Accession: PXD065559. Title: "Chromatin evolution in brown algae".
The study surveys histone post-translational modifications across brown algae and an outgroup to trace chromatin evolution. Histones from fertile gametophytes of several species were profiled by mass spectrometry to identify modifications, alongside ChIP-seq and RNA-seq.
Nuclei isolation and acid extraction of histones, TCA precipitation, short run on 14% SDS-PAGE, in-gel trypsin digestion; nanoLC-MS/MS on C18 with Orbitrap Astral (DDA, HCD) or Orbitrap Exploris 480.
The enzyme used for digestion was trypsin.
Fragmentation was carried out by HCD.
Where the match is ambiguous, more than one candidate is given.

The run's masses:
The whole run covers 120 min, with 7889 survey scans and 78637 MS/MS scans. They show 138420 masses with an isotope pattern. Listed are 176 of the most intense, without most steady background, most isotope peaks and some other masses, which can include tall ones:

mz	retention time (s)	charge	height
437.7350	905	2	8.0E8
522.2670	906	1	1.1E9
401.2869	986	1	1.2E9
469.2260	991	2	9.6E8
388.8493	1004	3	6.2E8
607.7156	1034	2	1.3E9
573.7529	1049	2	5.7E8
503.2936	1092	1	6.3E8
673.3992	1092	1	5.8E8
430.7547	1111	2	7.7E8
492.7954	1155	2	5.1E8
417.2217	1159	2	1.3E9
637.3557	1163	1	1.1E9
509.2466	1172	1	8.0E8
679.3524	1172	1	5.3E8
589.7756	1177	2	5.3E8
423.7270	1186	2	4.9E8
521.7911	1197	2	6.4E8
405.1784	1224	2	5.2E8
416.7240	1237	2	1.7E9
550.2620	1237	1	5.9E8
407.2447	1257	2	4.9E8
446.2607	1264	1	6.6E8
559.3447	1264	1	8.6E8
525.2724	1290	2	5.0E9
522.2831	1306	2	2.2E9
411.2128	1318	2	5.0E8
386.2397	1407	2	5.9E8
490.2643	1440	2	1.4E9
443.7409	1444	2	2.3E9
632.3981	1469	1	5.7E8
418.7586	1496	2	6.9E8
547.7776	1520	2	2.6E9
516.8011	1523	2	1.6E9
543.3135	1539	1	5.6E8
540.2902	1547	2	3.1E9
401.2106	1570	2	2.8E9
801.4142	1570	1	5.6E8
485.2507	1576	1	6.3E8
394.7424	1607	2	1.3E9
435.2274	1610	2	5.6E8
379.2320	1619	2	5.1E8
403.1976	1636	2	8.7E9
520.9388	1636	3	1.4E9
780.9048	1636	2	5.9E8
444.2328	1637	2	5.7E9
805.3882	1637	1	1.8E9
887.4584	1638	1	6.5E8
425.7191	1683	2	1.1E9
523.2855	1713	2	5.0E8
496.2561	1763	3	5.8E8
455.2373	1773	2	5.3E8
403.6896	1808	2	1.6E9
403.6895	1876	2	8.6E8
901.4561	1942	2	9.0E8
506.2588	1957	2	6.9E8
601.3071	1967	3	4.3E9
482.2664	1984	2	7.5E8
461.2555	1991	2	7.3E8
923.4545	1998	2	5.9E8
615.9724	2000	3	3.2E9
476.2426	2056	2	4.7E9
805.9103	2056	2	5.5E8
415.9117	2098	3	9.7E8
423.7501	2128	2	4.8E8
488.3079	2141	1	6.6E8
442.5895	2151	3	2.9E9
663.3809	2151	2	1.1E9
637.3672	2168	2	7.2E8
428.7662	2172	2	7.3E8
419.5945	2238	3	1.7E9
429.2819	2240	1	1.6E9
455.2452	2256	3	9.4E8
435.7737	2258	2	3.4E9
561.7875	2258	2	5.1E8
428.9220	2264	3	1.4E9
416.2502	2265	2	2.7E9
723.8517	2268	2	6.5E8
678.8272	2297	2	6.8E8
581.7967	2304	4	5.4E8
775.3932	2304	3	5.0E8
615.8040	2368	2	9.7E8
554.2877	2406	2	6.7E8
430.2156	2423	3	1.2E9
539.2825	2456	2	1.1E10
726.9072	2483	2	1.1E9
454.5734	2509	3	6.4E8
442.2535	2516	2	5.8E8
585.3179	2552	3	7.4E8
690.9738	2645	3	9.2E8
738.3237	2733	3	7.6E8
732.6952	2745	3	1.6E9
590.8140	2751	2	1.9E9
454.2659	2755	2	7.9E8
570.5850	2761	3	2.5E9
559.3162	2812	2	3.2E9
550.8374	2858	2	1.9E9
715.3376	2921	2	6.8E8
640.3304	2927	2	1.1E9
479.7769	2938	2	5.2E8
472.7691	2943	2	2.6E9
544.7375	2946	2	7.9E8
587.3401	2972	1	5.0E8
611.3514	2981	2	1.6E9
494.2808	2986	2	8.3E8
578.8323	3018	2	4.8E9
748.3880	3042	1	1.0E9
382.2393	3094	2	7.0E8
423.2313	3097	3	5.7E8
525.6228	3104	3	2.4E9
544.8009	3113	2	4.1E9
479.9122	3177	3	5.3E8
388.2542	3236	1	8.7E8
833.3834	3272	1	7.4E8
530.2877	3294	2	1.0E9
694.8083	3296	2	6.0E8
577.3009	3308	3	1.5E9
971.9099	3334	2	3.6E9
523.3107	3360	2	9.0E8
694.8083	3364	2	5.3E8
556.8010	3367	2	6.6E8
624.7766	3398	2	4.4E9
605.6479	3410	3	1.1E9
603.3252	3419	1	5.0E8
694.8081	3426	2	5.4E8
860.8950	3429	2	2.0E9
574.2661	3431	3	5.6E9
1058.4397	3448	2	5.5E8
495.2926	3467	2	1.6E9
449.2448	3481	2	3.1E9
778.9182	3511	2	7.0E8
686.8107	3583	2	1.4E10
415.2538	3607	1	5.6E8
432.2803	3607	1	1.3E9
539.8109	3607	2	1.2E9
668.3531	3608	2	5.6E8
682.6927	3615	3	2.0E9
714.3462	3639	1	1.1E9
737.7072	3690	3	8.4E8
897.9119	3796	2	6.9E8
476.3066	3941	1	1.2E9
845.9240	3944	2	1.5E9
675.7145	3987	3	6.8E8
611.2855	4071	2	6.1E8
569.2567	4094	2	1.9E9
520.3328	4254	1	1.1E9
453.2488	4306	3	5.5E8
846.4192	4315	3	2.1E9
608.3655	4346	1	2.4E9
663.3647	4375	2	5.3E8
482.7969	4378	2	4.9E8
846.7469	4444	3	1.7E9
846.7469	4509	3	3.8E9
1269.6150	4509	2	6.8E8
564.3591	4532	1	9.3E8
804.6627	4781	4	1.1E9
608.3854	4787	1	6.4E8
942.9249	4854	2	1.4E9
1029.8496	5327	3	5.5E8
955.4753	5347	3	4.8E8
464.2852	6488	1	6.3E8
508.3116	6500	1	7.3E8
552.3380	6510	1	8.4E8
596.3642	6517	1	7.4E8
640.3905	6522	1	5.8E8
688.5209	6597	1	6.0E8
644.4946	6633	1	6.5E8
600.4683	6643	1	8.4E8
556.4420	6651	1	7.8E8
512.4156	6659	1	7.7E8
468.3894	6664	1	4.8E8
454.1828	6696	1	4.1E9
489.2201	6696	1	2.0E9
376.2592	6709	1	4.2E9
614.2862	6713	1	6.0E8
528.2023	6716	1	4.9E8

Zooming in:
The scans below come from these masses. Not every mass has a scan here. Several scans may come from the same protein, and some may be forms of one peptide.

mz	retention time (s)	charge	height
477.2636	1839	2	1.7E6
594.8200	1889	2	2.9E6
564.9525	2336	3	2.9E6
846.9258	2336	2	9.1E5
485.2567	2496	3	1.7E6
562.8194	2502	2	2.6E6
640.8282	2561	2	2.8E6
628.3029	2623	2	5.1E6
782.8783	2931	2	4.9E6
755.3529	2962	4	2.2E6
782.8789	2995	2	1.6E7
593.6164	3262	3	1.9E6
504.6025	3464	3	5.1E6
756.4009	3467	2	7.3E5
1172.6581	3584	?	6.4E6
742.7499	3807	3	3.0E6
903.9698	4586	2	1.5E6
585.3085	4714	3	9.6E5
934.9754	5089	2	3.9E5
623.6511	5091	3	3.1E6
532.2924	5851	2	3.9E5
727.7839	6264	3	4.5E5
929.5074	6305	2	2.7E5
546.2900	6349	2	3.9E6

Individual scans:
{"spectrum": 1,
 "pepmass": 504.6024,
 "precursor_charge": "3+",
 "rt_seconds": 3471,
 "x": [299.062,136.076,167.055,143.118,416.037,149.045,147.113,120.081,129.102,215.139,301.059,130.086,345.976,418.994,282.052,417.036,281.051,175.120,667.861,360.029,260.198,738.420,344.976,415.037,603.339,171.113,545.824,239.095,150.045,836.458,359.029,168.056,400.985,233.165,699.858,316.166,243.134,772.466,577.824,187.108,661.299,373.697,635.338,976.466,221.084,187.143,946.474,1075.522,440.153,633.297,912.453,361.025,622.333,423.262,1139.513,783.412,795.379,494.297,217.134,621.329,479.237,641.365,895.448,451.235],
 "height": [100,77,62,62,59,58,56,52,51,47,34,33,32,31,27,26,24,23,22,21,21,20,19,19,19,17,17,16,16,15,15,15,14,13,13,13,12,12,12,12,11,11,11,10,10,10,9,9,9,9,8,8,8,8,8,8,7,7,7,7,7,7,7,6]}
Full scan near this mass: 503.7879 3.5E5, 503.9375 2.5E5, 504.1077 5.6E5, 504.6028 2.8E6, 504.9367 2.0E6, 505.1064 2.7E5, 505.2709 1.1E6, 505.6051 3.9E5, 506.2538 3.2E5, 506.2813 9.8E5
Hits:
1. LEDM(ox)RIPFAYLK (almost certain, 99%)
Matched peaks: F immonium = 120.081 | y1-18 = 129.102 | y1-17 = 130.086 | Y immonium = 136.076 | y1 = 147.113 | a2 = 215.139 | b2 = 243.134 | y2 = 260.198 | int PFA = 316.166 | y3 = 423.262 | y4 = 494.297 | y9-64^2+ = 545.824 | y9^2+ = 577.824 | y10-64^2+ = 603.339 | y10^2+ = 635.338 | y5 = 641.365 | b5 = 661.299 | y11-64^2+ = 667.861 | y11^2+ = 699.858 | y6 = 738.420

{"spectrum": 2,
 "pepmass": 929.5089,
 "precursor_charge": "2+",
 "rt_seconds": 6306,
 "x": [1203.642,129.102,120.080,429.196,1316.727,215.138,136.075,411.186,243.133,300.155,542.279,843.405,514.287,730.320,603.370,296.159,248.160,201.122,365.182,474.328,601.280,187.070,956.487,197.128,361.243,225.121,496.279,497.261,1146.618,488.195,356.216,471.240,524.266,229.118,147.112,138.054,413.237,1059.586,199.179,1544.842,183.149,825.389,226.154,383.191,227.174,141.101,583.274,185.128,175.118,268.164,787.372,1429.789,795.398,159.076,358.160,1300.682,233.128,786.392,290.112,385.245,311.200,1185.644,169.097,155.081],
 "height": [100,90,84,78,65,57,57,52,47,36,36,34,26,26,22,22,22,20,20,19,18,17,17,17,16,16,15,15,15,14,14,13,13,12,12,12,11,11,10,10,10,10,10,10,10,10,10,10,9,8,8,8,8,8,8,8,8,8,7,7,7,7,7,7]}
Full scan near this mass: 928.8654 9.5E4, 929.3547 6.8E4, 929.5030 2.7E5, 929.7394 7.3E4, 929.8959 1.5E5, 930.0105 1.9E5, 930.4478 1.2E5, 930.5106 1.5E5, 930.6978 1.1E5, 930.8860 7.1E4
Hits:
1. ELADIIGSDDLIEIITK (almost certain, 99%)
Matched peaks: y1-18 = 129.102 | y1 = 147.112 | int AD-28 = 159.076 | int LA = 185.128 | int AD = 187.070 | int II-28 = 199.179 | int DI-28 = 201.122 | a2 = 215.138 | b2-18 = 225.121 | int II = 227.174 | int DI = 229.118 | b2 = 243.133 | y2 = 248.160 | b3-18 = 296.159 | int LAD = 300.155 | int LIE = 356.216 | y3 = 361.243 | b4-18 = 411.186 | int LADI = 413.237 | b4 = 429.196 | int DLIE = 471.240 | y4 = 474.328 | a5 = 514.287 | b5-18 = 524.266 | b5 = 542.279 | y5 = 603.370 | y9 = 1059.586 | y10 = 1146.618 | y11 = 1203.642 | y12 = 1316.727 | y14 = 1544.842

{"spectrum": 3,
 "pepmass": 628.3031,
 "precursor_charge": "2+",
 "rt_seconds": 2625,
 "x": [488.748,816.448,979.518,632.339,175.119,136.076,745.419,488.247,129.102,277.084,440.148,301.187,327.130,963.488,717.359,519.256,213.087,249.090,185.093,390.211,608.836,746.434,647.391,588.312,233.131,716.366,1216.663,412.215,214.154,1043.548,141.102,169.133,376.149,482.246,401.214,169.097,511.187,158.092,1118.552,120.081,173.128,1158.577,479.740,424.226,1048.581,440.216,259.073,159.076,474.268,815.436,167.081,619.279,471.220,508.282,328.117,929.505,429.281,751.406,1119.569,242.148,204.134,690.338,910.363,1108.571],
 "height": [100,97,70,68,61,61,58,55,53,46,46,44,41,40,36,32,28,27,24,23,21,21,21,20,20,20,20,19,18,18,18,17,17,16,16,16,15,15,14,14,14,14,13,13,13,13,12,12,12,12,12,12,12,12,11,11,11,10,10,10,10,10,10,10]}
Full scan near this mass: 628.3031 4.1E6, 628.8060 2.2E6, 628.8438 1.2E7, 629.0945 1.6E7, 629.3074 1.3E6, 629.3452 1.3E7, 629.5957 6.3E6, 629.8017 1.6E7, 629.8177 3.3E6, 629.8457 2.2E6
Hits:
1. M(ox)EYAIIEASGR (almost certain, 99%)
Matched peaks: Y immonium = 136.076 | y1-17 = 158.092 | y1 = 175.119 | b2-64 = 213.087 | a2 = 249.090 | b2-18 = 259.073 | b2 = 277.084 | b3-64 = 376.149 | y4 = 390.211 | b3 = 440.148 | b4 = 511.187 | y5 = 519.256 | y6 = 632.339 | y7 = 745.419 | y8 = 816.448 | y9 = 979.518 | y10 = 1108.571

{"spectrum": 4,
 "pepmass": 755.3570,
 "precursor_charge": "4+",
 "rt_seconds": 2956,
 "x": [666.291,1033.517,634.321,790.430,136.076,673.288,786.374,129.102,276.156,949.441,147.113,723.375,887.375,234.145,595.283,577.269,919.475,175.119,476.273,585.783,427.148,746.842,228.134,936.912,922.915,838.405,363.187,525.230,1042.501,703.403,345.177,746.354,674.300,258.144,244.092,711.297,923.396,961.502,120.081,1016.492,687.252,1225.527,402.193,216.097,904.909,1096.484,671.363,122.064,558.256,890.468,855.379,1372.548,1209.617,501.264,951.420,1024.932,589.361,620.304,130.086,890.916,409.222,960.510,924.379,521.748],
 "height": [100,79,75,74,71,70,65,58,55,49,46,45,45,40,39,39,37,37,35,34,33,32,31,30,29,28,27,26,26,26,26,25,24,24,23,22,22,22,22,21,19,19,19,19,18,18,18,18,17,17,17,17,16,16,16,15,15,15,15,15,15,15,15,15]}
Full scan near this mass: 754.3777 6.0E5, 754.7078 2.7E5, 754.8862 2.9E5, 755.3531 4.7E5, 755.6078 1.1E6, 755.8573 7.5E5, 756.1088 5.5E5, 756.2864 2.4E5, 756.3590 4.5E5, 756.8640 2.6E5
Hits:
1. TREGNDLYM(ox)EMKESGVIN(deam)ETNLLESK via the M+1 peak (more likely than not, 75%)
2. TREGNDLYM(ox)EMKESGVINETN(deam)LLESK via the M+1 peak (less likely, 15%)
Matched peaks (first sequence): y1-18 = 129.102 | y1-17 = 130.086 | Y immonium = 136.076 | y1 = 147.113 | y2 = 234.145 | y3-18 = 345.177 | y3 = 363.187 | y4 = 476.273 | b5 = 558.256 | y5 = 589.361 | b6 = 673.288 | y6 = 703.403 | b7 = 786.374 | b8 = 949.441 | b9 = 1096.484 | b10 = 1225.527

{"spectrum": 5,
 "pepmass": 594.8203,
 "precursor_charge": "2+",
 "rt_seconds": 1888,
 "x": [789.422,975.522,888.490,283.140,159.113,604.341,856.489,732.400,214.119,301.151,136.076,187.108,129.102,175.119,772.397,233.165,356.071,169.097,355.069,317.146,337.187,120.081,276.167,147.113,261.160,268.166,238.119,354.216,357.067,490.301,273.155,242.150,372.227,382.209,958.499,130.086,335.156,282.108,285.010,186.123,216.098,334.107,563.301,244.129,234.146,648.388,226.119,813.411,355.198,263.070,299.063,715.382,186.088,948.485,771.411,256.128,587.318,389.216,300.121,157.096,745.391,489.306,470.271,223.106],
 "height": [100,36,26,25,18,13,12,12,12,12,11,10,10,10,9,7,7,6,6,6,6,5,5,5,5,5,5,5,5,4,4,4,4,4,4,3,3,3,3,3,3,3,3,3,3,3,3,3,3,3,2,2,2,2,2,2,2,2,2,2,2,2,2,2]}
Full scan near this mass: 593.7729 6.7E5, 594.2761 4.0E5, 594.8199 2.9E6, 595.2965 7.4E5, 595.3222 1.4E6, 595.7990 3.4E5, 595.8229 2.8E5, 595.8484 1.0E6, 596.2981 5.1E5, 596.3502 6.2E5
Hits:
1. GGVSVGQNTLTR (almost certain, 99%)
Matched peaks: int GV-28 = 129.102 | int GV = 157.096 | int VS-28 = 159.113 | int VS-18 = 169.097 | y1 = 175.119 | int GQ = 186.088 | a3 = 186.123 | int VS = 187.108 | b3 = 214.119 | int NT = 216.098 | int GVS-18 = 226.119 | int GVS = 244.129 | a4 = 273.155 | y2 = 276.167 | b4-18 = 283.140 | b4 = 301.151 | y3-17 = 372.227 | b5-18 = 382.209 | y4 = 490.301 | y5-17 = 587.318 | y5 = 604.341 | y6 = 732.400 | y7-18 = 771.411 | y7-17 = 772.397 | y7 = 789.422 | y8 = 888.490 | y9-17 = 958.499 | y9 = 975.522

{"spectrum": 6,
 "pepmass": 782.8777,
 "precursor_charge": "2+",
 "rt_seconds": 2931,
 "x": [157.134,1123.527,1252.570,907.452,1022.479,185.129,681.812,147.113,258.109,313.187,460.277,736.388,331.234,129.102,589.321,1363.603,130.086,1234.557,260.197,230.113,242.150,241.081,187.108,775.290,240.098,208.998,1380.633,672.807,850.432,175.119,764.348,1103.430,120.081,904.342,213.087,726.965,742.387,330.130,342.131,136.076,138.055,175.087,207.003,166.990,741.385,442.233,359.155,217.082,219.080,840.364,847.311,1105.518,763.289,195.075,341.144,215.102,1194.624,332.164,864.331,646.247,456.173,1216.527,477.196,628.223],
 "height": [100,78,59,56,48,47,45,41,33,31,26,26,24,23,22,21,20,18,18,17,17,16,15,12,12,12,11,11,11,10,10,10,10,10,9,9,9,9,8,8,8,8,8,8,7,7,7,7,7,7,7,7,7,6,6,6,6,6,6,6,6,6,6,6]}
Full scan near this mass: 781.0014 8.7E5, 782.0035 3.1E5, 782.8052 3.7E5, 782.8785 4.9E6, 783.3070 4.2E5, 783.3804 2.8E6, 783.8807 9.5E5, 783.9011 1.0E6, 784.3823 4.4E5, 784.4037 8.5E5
Hits:
1. ALQETNGDFEEAIK (almost certain, 99%)
Matched peaks: F immonium = 120.081 | y1-18 = 129.102 | y1-17 = 130.086 | y1 = 147.113 | a2 = 157.134 | b2 = 185.129 | int QE-28 = 230.113 | int QE-18 = 240.098 | int LQ = 242.150 | int QE = 258.109 | y2 = 260.197 | b3 = 313.187 | int EEA = 330.130 | y3 = 331.234 | int QET-18 = 341.144 | int QET = 359.155 | b4 = 442.233 | y4 = 460.277 | int FEEA = 477.196 | y5 = 589.321 | y12-18^2+ = 681.812 | y6 = 736.388 | y9 = 1022.479 | y10-18 = 1105.518 | y10 = 1123.527 | y11-18 = 1234.557 | y11 = 1252.570 | y12-17 = 1363.603 | y12 = 1380.633

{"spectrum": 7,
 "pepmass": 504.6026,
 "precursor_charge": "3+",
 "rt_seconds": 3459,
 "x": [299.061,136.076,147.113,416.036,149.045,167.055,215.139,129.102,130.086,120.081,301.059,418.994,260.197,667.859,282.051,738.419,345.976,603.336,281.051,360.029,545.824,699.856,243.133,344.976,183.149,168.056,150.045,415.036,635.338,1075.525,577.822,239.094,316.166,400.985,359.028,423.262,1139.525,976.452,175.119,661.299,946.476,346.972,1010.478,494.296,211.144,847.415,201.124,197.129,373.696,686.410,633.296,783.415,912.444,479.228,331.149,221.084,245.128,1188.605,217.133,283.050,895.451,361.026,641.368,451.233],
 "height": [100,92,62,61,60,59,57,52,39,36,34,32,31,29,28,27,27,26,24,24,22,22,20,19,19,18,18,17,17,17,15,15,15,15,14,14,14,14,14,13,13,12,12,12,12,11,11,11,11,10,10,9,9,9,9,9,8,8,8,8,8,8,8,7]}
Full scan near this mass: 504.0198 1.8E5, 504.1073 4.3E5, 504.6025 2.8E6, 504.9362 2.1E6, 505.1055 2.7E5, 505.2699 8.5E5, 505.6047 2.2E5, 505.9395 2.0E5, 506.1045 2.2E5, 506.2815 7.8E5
The same precursor as scan 1 and at about the same time. The peaks in common include scan 1's y2, y3, y4, y5, y6, y9^2+, y10^2+ and y11^2+.
Hits:
1. LEDM(ox)RIPFAYLK (almost certain, 99%)
Matched peaks: F immonium = 120.081 | y1-18 = 129.102 | y1-17 = 130.086 | Y immonium = 136.076 | y1 = 147.113 | a2 = 215.139 | b2 = 243.133 | y2 = 260.197 | int PFA = 316.166 | b5^2+ = 331.149 | y3 = 423.262 | int PFAY = 479.228 | y4 = 494.296 | y9-64^2+ = 545.824 | y9^2+ = 577.822 | y10-64^2+ = 603.336 | y10^2+ = 635.338 | y5 = 641.368 | b5 = 661.299 | y11-64^2+ = 667.859 | y11^2+ = 699.856 | y6 = 738.419 | b10-64 = 1188.605

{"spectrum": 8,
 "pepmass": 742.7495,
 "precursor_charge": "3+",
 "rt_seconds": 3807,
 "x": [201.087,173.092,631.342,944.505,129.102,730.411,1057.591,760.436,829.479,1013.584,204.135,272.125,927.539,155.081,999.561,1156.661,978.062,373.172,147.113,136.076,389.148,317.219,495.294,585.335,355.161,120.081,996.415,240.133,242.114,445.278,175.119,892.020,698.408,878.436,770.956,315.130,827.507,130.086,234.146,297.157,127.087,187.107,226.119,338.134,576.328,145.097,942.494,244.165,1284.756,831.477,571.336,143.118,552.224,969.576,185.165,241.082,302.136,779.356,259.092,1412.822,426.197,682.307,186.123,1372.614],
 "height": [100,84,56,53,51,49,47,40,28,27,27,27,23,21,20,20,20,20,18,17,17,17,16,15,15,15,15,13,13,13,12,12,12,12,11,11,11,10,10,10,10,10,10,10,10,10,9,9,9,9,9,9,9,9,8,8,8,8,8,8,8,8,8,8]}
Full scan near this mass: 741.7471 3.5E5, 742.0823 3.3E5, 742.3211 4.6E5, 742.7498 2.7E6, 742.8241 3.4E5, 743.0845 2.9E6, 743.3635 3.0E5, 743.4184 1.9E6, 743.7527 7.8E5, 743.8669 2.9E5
Hits:
1. DQQEALKQKIIDAQNLLEK via the M+1 peak (more likely than not, 75%)
Matched peaks: y1-18 = 129.102 | y1-17 = 130.086 | y1 = 147.113 | y12-17^2+ = 698.408 | y13^2+ = 770.956 | y14^2+ = 827.507 | y16^2+ = 927.539 | y10 = 1156.661 | y11 = 1284.756 | y12 = 1412.822

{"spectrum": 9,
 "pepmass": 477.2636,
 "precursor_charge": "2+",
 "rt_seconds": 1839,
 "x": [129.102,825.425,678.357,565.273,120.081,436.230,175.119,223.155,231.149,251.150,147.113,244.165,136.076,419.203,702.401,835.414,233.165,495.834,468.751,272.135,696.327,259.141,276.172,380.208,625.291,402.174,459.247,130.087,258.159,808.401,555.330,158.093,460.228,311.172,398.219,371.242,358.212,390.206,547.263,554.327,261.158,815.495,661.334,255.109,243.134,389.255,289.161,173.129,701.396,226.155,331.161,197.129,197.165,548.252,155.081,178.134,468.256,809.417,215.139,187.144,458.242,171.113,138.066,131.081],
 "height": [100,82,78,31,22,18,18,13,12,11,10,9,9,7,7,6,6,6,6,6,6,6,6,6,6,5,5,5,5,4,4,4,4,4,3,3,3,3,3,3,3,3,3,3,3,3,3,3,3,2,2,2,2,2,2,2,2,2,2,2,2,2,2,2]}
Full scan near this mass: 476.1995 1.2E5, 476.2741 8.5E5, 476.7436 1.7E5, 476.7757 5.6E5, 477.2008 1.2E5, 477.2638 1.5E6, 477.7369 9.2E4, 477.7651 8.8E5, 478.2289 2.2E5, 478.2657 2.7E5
Hits:
1. KFIEFNR (almost certain, 99%)
Matched peaks: F immonium = 120.081 | y1-17 = 158.093 | y1 = 175.119 | int IE-28 = 215.139 | int FI-28 = 233.165 | int IE = 243.134 | b2-18 = 258.159 | b2-17 = 259.141 | int FI = 261.158 | y2-17 = 272.135 | b2 = 276.172 | y2 = 289.161 | b3-18 = 371.242 | b3 = 389.255 | b6^2+ = 390.206 | y3-17 = 419.203 | y3 = 436.230 | precursor-18^2+ = 468.256 | precursor-17^2+ = 468.751 | y4-18 = 547.263 | y4-17 = 548.252 | y4 = 565.273 | y5-17 = 661.334 | y5 = 678.357 | y6-17 = 808.401 | y6 = 825.425

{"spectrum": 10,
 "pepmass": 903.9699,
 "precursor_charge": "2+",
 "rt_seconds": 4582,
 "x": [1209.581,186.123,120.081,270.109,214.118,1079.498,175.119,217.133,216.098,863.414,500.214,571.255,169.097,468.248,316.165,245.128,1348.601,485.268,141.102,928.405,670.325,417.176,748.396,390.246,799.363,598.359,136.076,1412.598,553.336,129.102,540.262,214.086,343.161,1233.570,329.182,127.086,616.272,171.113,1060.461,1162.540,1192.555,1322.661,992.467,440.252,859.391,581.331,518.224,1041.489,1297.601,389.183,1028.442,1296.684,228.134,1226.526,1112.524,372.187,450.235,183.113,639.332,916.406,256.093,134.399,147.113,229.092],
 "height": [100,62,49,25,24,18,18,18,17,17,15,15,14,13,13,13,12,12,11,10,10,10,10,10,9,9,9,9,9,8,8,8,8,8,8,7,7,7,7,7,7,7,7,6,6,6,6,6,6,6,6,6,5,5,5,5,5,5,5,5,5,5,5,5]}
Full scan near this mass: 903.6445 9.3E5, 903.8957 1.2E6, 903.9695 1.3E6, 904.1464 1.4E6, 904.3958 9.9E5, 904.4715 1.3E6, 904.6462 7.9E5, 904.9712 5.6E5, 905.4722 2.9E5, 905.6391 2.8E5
Hits: none found

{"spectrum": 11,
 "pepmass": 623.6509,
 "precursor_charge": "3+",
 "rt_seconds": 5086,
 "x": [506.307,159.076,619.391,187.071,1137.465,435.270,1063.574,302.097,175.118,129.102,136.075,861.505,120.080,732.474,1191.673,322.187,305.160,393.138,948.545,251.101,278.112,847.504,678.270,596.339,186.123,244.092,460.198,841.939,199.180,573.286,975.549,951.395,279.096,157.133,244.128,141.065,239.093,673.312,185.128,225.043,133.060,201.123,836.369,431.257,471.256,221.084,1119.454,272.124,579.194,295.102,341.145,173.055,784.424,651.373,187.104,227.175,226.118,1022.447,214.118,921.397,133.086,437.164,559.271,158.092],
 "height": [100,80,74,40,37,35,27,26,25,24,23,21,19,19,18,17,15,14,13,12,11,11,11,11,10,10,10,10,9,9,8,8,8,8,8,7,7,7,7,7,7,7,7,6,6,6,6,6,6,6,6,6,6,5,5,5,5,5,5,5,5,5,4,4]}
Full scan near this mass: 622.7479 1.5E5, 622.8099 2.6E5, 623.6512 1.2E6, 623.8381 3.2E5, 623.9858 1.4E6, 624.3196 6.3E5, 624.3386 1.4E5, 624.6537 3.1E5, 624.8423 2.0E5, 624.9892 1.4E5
Hits:
1. DADYNVKDTDILALFR (almost certain, 99%)
Matched peaks: F immonium = 120.080 | Y immonium = 136.075 | int LA-28 = 157.133 | y1-17 = 158.092 | a2 = 159.076 | y1 = 175.118 | int LA = 185.128 | int NV-28 = 186.123 | b2 = 187.071 | int IL-28 = 199.180 | int NV = 214.118 | int IL = 227.175 | int KD = 244.128 | int DY-28 = 251.101 | int YN = 278.112 | int DY = 279.096 | b3 = 302.097 | y2-17 = 305.160 | y2 = 322.187 | int DYN = 393.138 | y3 = 435.270 | y4 = 506.307 | y10^2+ = 596.339 | y5 = 619.391 | b12-18^2+ = 673.312 | b6 = 678.270 | y6 = 732.474 | y13^2+ = 784.424 | y14^2+ = 841.939 | y7 = 847.504 | b8 = 921.397 | y8 = 948.545 | b9 = 1022.447 | y9 = 1063.574 | b10-18 = 1119.454 | b10 = 1137.465 | y10 = 1191.673

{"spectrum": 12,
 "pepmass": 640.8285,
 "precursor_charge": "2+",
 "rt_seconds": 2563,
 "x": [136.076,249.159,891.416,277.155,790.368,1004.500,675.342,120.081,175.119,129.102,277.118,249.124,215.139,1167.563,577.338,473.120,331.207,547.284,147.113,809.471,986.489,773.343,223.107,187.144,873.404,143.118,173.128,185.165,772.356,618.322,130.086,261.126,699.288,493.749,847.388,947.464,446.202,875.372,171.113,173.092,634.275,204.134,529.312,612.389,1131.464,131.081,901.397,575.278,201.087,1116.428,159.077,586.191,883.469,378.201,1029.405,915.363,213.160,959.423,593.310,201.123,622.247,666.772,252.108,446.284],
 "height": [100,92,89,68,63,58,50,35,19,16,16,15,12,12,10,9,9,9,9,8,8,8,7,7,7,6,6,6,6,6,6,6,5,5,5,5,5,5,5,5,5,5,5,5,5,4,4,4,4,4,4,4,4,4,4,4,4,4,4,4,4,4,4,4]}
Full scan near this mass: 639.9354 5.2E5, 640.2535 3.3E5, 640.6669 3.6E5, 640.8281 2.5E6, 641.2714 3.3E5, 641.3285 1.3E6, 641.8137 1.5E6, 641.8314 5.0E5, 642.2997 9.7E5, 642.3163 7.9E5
Hits:
1. IYLTN(deam)GASEGVR (almost certain, 99%)
Matched peaks: int AS-28 = 131.081 | Y immonium = 136.076 | int AS = 159.077 | y1 = 175.119 | int LT-28 = 187.144 | int LT = 215.139 | a2 = 249.159 | b2 = 277.155 | y3 = 331.207 | int YLT = 378.201 | y10-18^2+ = 493.749 | y5 = 547.284 | y11-18^2+ = 575.278 | y6 = 618.322 | y7 = 675.342 | y8-18 = 772.356 | y8-17 = 773.343 | y8 = 790.368 | y9-18 = 873.404 | y9 = 891.416 | y10-18 = 986.489 | y10 = 1004.500 | y11 = 1167.563

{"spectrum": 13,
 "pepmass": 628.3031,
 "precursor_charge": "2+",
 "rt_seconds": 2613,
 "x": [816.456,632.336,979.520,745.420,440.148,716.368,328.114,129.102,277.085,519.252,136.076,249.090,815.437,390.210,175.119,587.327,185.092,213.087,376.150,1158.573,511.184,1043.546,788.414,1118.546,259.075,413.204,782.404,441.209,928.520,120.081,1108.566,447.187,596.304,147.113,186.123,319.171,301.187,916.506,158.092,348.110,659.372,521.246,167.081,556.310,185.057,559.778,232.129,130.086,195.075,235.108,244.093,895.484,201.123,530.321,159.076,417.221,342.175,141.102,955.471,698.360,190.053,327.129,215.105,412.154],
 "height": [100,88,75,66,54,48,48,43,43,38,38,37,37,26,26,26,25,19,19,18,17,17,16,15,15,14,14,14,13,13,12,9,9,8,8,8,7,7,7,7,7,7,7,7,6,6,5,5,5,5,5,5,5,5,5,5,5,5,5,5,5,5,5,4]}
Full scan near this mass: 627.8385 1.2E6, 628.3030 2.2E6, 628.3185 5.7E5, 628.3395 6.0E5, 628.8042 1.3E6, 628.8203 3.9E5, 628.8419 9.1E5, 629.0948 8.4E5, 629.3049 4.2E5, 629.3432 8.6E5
The same precursor as scan 3 and at about the same time. Recurring here: that scan's y1, y4, y5, y6, y7, y8, y9 and y10.
Hits:
1. M(ox)EYAIIEASGR (almost certain, 99%)
Matched peaks: Y immonium = 136.076 | y1-17 = 158.092 | int AS = 159.076 | y1 = 175.119 | b2-64 = 213.087 | int YA = 235.108 | a2 = 249.090 | b2-18 = 259.075 | b2 = 277.085 | y3 = 319.171 | b3-64 = 376.150 | y4 = 390.210 | a3 = 412.154 | b3 = 440.148 | b4-64 = 447.187 | b4 = 511.184 | y5 = 519.252 | precursor-64^2+ = 596.304 | y6 = 632.336 | y7 = 745.420 | y8 = 816.456 | y9 = 979.520 | y10 = 1108.566

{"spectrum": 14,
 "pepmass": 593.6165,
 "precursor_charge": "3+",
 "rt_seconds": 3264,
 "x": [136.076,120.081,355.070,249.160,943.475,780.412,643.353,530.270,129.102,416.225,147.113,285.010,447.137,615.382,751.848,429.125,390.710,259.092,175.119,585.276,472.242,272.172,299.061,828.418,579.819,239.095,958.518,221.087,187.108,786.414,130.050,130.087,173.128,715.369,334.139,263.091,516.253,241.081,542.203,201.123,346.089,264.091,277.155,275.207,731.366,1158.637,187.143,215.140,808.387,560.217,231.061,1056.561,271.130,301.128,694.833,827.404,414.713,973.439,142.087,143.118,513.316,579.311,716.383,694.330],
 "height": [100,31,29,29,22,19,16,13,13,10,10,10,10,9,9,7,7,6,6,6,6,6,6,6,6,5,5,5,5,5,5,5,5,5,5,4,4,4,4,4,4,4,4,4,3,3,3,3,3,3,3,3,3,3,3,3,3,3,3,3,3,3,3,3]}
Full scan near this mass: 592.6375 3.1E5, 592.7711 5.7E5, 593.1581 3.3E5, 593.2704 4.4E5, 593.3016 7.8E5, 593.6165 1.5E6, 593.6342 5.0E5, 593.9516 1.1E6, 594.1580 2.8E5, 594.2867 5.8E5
Hits:
1. YLDDN(deam)TIYHLNPSGR (highly likely, 95%)
Matched peaks: Y immonium = 136.076 | y1 = 175.119 | int TI-28 = 187.143 | int TI = 215.140 | int DD = 231.061 | a2 = 249.160 | b2 = 277.155 | int YH = 301.128 | int DDN(deam) = 346.089 | y7^2+ = 390.710 | y4 = 416.225 | int DDN(deam)T = 447.137 | y8^2+ = 472.242 | y5 = 530.270 | y10^2+ = 579.311 | y6 = 643.353 | y12^2+ = 694.330 | y12^2+ isotope = 694.833 | y13^2+ = 751.848 | y7 = 780.412 | y14^2+ = 808.387 | y8 = 943.475 | y9 = 1056.561

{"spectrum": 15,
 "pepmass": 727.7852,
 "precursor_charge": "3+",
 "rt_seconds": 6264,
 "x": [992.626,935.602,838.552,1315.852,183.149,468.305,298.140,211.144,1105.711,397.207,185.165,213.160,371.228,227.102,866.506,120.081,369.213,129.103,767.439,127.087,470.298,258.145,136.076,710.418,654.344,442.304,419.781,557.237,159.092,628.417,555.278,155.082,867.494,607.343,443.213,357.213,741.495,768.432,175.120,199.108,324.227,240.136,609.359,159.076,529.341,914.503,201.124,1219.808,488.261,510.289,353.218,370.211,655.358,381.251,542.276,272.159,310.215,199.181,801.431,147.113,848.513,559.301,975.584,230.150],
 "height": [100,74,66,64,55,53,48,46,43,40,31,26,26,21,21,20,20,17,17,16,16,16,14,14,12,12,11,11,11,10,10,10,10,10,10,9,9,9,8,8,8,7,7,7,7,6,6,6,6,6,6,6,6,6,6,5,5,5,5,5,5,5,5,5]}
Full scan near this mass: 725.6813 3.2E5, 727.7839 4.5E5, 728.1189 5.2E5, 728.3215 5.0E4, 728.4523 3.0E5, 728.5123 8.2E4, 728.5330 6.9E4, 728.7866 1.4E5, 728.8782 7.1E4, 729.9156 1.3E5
Hits:
1. IVTGVPEAVPIIGPPIVQLLR (more likely than not, 70%)
2. IVTGVPEAVPILGPPIVQLLR (less likely, 30%)
Matched peaks (first sequence): int GP-28 = 127.087 | int GP = 155.082 | int TG = 159.076 | y1 = 175.120 | int PI-28 = 183.149 | a2 = 185.165 | int PE-28 = 199.108 | int VT = 201.124 | int PI = 211.144 | b2 = 213.160 | int PE = 227.102 | int VTG-18 = 240.136 | int VTG = 258.145 | int PEA = 298.140 | int VPI = 310.215 | int PII = 324.227 | b4-18 = 353.218 | int VTGV = 357.213 | b4 = 371.228 | int AVPI = 381.251 | int VPEA = 397.207 | y7^2+ = 419.781 | a5 = 442.304 | y8^2+ = 468.305 | b5 = 470.298 | y4 = 529.341 | int PEAVPI = 607.343 | y5 = 628.417 | y6 = 741.495 | b8 = 767.439 | y7 = 838.552 | b9 = 866.506 | y8 = 935.602 | y9-17 = 975.584 | y9 = 992.626 | y10 = 1105.711 | y12 = 1315.852

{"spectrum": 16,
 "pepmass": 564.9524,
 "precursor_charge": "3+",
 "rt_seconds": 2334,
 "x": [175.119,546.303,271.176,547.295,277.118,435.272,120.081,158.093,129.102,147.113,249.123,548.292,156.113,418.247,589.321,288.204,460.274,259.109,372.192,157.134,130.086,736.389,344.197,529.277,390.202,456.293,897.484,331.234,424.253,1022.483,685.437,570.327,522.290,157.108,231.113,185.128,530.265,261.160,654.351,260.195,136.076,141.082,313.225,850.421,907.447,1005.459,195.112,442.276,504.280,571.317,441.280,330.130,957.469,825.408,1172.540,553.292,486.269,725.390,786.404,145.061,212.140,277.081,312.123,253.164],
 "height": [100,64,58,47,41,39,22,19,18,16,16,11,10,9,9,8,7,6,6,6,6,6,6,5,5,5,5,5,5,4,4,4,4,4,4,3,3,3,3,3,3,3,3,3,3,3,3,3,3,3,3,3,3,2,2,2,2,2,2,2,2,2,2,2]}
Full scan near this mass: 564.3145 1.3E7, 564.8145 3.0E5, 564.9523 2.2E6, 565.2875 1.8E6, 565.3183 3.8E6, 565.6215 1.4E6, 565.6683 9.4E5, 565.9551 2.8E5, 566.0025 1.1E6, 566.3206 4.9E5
Compared with scan 6, this peptide measures about 128.09 Da heavier. Recurring here: that scan's y1, y2, y3, y4, y5, y6 and y9. Shifted by that mass: that scan's b2 to 313.225 (b3 here), b3 to 441.280 (b4 here), b4 to 570.327 (b5 here).
Hits:
1. KALQETNGDFEEAIK (almost certain, 99%)
Matched peaks: F immonium = 120.081 | y1-18 = 129.102 | y1-17 = 130.086 | y1 = 147.113 | b4-18^2+ = 212.140 | y2 = 260.195 | b3 = 313.225 | y3 = 331.234 | b4-17 = 424.253 | b4 = 441.280 | y4 = 460.274 | b5-17 = 553.292 | b5 = 570.327 | y5-18 = 571.317 | y5 = 589.321 | b6-17 = 654.351 | y6 = 736.389 | b8-17 = 825.408 | b9 = 957.469 | y9-17 = 1005.459 | y9 = 1022.483

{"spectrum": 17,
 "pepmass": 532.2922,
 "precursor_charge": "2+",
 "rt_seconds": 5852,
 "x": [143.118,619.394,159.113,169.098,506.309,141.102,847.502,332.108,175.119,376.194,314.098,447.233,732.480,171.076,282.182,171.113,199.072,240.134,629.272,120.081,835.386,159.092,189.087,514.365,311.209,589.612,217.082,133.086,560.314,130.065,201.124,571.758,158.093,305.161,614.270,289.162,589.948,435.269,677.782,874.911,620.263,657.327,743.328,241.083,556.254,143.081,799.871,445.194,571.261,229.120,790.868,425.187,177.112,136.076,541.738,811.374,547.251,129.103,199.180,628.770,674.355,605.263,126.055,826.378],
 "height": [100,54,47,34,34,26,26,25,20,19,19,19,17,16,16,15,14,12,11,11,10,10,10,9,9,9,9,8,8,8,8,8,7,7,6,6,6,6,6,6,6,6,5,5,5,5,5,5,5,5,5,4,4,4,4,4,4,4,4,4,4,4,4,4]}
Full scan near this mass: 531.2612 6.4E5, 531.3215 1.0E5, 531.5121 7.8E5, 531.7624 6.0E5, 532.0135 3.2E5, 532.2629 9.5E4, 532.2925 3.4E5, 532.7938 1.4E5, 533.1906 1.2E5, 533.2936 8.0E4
Hits:
1. DTDILALFR (about even, 50%)
2. DTDLLALFR (about even, 50%)
Matched peaks (first sequence): F immonium = 120.081 | y1-17 = 158.093 | y1 = 175.119 | a2 = 189.087 | b2-18 = 199.072 | b2 = 217.082 | y2-17 = 305.161 | b3-18 = 314.098 | b3 = 332.108 | y3 = 435.269 | b4 = 445.194 | y4 = 506.309 | y5 = 619.394 | y6 = 732.480 | y7 = 847.502

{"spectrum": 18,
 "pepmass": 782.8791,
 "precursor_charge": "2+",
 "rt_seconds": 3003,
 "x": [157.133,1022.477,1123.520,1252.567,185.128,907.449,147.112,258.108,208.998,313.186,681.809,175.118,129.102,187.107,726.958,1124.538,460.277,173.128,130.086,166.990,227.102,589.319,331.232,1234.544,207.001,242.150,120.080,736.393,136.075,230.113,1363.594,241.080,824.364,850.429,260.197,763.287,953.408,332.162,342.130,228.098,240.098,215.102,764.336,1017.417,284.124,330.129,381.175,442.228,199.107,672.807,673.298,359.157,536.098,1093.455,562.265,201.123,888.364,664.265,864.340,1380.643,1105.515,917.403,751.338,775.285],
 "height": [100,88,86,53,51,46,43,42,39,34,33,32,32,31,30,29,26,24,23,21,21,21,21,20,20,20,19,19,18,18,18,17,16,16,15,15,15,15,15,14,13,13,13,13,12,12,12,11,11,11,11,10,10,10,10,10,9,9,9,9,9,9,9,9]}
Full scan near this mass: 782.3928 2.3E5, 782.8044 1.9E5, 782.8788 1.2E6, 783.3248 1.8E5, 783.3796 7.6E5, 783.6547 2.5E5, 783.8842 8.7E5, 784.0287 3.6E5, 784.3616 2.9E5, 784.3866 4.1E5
The same precursor as scan 6. The peaks in common include scan 6's y3, y4, y5, y6, y9, y10, y11 and y12.
Hits:
1. ALQETNGDFEEAIK (almost certain, 99%)
Matched peaks: F immonium = 120.080 | y1-18 = 129.102 | y1-17 = 130.086 | y1 = 147.112 | a2 = 157.133 | b2 = 185.128 | int QE-28 = 230.113 | int QE-18 = 240.098 | int LQ = 242.150 | int QE = 258.108 | y2 = 260.197 | b3 = 313.186 | int EEA = 330.129 | y3 = 331.232 | int QET = 359.157 | b4 = 442.228 | y4 = 460.277 | y10^2+ = 562.265 | y5 = 589.319 | y12-18^2+ = 681.809 | y6 = 736.393 | y9 = 1022.477 | y10-18 = 1105.515 | y10 = 1123.520 | y11 = 1252.567 | y12-17 = 1363.594 | y12 = 1380.643

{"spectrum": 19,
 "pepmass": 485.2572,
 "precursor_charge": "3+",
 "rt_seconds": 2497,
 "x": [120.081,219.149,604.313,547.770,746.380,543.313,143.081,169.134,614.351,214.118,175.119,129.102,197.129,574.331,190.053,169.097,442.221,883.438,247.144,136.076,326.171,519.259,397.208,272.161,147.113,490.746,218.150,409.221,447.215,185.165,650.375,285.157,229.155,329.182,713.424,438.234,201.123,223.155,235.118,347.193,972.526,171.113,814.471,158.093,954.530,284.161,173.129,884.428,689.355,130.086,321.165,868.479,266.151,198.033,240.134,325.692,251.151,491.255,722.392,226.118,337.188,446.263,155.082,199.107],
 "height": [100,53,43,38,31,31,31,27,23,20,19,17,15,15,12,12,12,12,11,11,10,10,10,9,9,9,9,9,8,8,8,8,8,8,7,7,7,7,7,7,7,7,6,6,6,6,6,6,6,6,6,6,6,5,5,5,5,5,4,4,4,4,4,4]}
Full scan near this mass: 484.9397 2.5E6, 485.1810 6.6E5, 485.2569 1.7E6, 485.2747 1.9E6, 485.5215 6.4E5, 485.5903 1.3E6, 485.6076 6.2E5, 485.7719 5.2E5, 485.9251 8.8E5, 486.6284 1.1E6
Hits:
1. FVIGGPHGDAGLTGR (almost certain, 99%)
Matched peaks: F immonium = 120.081 | int GP = 155.082 | y1-17 = 158.093 | int IG = 171.113 | y1 = 175.119 | a2 = 219.149 | int PH = 235.118 | b2 = 247.144 | int GLT = 272.161 | int GLTG = 329.182 | y9^2+ = 442.221 | y10^2+ = 490.746 | y11^2+ = 519.259 | y12^2+ = 547.770 | y6 = 574.331 | y13^2+ = 604.313 | y7 = 689.355 | y8 = 746.380 | y9 = 883.438

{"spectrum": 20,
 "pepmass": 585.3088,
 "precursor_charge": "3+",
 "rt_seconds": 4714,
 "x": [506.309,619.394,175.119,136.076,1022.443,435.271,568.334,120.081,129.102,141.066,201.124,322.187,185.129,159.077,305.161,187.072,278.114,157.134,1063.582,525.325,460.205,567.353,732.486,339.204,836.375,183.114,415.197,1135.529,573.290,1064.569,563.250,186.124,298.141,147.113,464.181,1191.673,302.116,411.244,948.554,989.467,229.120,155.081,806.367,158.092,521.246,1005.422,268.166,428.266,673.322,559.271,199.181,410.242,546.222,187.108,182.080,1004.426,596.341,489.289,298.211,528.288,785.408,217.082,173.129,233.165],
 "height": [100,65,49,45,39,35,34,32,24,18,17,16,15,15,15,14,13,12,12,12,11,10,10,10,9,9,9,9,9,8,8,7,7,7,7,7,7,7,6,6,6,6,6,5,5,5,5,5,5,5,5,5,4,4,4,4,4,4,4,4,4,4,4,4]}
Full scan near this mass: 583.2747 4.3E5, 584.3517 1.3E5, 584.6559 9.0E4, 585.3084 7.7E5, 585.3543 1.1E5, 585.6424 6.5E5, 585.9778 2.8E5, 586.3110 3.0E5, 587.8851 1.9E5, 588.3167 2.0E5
Relative to scan 11, this peptide measures about 115.03 Da lighter. Recurring here: scan 11's y2, y3, y4, y5, y8, y9, y10 and y10^2+. Shifted by that mass: that scan's b3 to 187.072 (b2 here), b6 to 563.250 (b5 here), b8 to 806.367 (b7 here), b10 to 1022.443 (b9 here).
Hits:
1. ADYNVKDTDILALFR (almost certain, 99%)
Matched peaks: F immonium = 120.081 | Y immonium = 136.076 | int LA-28 = 157.134 | y1-17 = 158.092 | a2 = 159.077 | y1 = 175.119 | int LA = 185.129 | b2 = 187.072 | int DI-28 = 201.124 | int DT = 217.082 | int DI = 229.120 | int YN = 278.114 | int ILA = 298.211 | y2-17 = 305.161 | y2 = 322.187 | y3 = 435.271 | int KDTD = 460.205 | b4 = 464.181 | y4-17 = 489.289 | y4 = 506.309 | b5-17 = 546.222 | b5 = 563.250 | y10^2+ = 596.341 | y5 = 619.394 | b7 = 806.367 | y8 = 948.554 | b9-18 = 1004.426 | b9-17 = 1005.422 | b9 = 1022.443 | y9 = 1063.582 | b10 = 1135.529 | y10 = 1191.673

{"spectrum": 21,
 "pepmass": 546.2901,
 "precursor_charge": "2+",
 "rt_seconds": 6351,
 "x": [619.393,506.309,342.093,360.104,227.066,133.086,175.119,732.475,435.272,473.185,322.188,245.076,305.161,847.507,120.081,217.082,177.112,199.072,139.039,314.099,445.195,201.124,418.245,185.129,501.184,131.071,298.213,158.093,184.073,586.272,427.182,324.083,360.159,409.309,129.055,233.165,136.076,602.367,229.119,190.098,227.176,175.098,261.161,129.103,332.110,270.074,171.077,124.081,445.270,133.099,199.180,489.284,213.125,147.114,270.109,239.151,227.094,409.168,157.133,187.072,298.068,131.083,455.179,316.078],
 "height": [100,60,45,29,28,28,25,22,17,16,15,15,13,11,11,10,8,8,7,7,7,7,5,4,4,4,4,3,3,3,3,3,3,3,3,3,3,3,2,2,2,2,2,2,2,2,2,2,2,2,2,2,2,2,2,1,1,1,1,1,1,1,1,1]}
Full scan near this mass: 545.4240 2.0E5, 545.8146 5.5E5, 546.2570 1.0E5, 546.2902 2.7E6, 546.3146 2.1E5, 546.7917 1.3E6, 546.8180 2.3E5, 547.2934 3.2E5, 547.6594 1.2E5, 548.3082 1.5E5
Compared with scan 20, the neutral mass is about 662.34 Da lighter. Recurring here: scan 20's y1, y2, y3, y4 and y5. Shifted by that mass: scan 20's b9 to 360.104 (b3 here), b10 to 473.185 (b4 here).
Hits:
1. (fo)-DTDILALFR (more likely than not, 70%)
2. (fo)-DTDLLALFR (less likely, 15%)
Matched peaks (first sequence): F immonium = 120.081 | int LA-28 = 157.133 | y1-17 = 158.093 | y1 = 175.119 | int LA = 185.129 | int IL-28 = 199.180 | int DI-28 = 201.124 | a2 = 217.082 | b2-18 = 227.066 | int IL = 227.176 | int DI = 229.119 | int LF-28 = 233.165 | b2 = 245.076 | int LF = 261.161 | int ILA = 298.213 | y2-17 = 305.161 | y2 = 322.188 | a3 = 332.110 | b3-18 = 342.093 | b3 = 360.104 | y3-17 = 418.245 | y3 = 435.272 | a4 = 445.195 | b4-18 = 455.179 | b4 = 473.185 | y4-17 = 489.284 | y4 = 506.309 | b5 = 586.272 | y5-17 = 602.367 | y5 = 619.393 | y6 = 732.475 | y7 = 847.507

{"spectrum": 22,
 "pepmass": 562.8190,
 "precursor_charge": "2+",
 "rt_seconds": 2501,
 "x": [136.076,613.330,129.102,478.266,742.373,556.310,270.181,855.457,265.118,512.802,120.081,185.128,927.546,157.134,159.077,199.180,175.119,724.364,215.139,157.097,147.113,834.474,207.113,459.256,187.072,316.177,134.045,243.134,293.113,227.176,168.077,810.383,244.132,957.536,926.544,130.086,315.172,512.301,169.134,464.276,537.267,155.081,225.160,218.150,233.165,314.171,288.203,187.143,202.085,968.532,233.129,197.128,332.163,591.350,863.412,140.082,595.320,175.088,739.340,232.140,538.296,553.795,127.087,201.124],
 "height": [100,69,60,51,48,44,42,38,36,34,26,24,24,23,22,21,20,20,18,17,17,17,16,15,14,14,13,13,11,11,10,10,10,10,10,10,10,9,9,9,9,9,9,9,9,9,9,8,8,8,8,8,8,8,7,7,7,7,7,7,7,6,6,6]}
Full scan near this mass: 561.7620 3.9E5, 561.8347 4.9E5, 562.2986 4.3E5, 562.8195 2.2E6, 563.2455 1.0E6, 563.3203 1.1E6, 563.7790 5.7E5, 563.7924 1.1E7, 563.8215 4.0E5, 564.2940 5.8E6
Hits:
1. GVIIEGPPGTGK (more likely than not, 75%)
Matched peaks: a2 = 129.102 | y1-17 = 130.086 | y1 = 147.113 | b2 = 157.097 | b3 = 270.181 | y5 = 459.256 | y6-18 = 538.296 | y6 = 556.310 | y7-18 = 595.320 | y7 = 613.330 | y8-18 = 724.364 | y8 = 742.373 | y9 = 855.457 | y10 = 968.532

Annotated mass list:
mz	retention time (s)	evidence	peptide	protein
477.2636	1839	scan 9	KFIEFNR	rpl21
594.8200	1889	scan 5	GGVSVGQNTLTR	petB
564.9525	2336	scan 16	KALQETNGDFEEAIK	tsf
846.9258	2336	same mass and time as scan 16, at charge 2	KALQETNGDFEEAIK	tsf
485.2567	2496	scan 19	FVIGGPHGDAGLTGR	S-adenosylmethionine synthase (G0Z890)
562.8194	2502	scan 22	GVIIEGPPGTGK (uncertain)	-
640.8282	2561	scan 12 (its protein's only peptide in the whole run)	IYLTN(deam)GASEGVR	alt (rests on one peptide)
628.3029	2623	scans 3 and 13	M(ox)EYAIIEASGR	rpl21
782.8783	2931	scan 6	ALQETNGDFEEAIK	tsf
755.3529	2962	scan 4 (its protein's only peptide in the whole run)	TREGNDLYM(ox)EMKESGVIN(deam)ETNLLESK via the M+1 peak (uncertain)	atpB (rests on one peptide)
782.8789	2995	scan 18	ALQETNGDFEEAIK	tsf
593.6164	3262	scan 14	YLDDN(deam)TIYHLNPSGR	S-adenosylmethionine synthase (G0Z890)
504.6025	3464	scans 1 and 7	LEDM(ox)RIPFAYLK	rbcL
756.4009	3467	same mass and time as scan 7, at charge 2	LEDM(ox)RIPFAYLK	rbcL
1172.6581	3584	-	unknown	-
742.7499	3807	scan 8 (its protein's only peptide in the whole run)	DQQEALKQKIIDAQNLLEK via the M+1 peak (uncertain)	chlI, if the peptide is right (rests on one peptide)
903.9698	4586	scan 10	unknown	-
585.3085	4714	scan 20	ADYNVKDTDILALFR	rbcL
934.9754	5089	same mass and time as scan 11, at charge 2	DADYNVKDTDILALFR	rbcL
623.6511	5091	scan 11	DADYNVKDTDILALFR	rbcL
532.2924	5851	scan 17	DTDILALFR (I or L uncertain)	rbcL
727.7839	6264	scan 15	IVTGVPEAVPIIGPPIVQLLR (I or L uncertain)	petB
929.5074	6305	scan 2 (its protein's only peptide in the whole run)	ELADIIGSDDLIEIITK	rpl1 (rests on one peptide)
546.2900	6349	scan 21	(fo)-DTDILALFR (I or L uncertain)	rbcL

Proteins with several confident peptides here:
- Scans 1, 7, 11, 17, 20 and 21: 4 peptides of Ribulose bisphosphate carboxylase large chain (rbcL, A0A0R6M8Y2, Undaria pinnatifida). These scans cover residues 30-45 and 139-150 of its 488 residues.
- Scans 3, 9 and 13: 2 peptides of 50S ribosomal protein L21 (rpl21, A0A6B7ILC9, Scytosiphon promiscuus). These scans cover residues 3-13 and 21-27 of its 105 residues.
- Scans 5 and 15: 2 peptides of Cytochrome b6 (petB, A0A0R6LUK1, Undaria pinnatifida). These scans cover residues 150-182 of its 215 residues.
- Scans 6, 16 and 18: 2 peptides of Multifunctional fusion protein (tsf, A0A0R6M8U1, Undaria pinnatifida). These scans cover residues 26-40 of its 200 residues.
- Scans 14 and 19: 2 peptides of S-adenosylmethionine synthase (G0Z890, Undaria pinnatifida). These scans cover residues 231-260 of its 397 residues.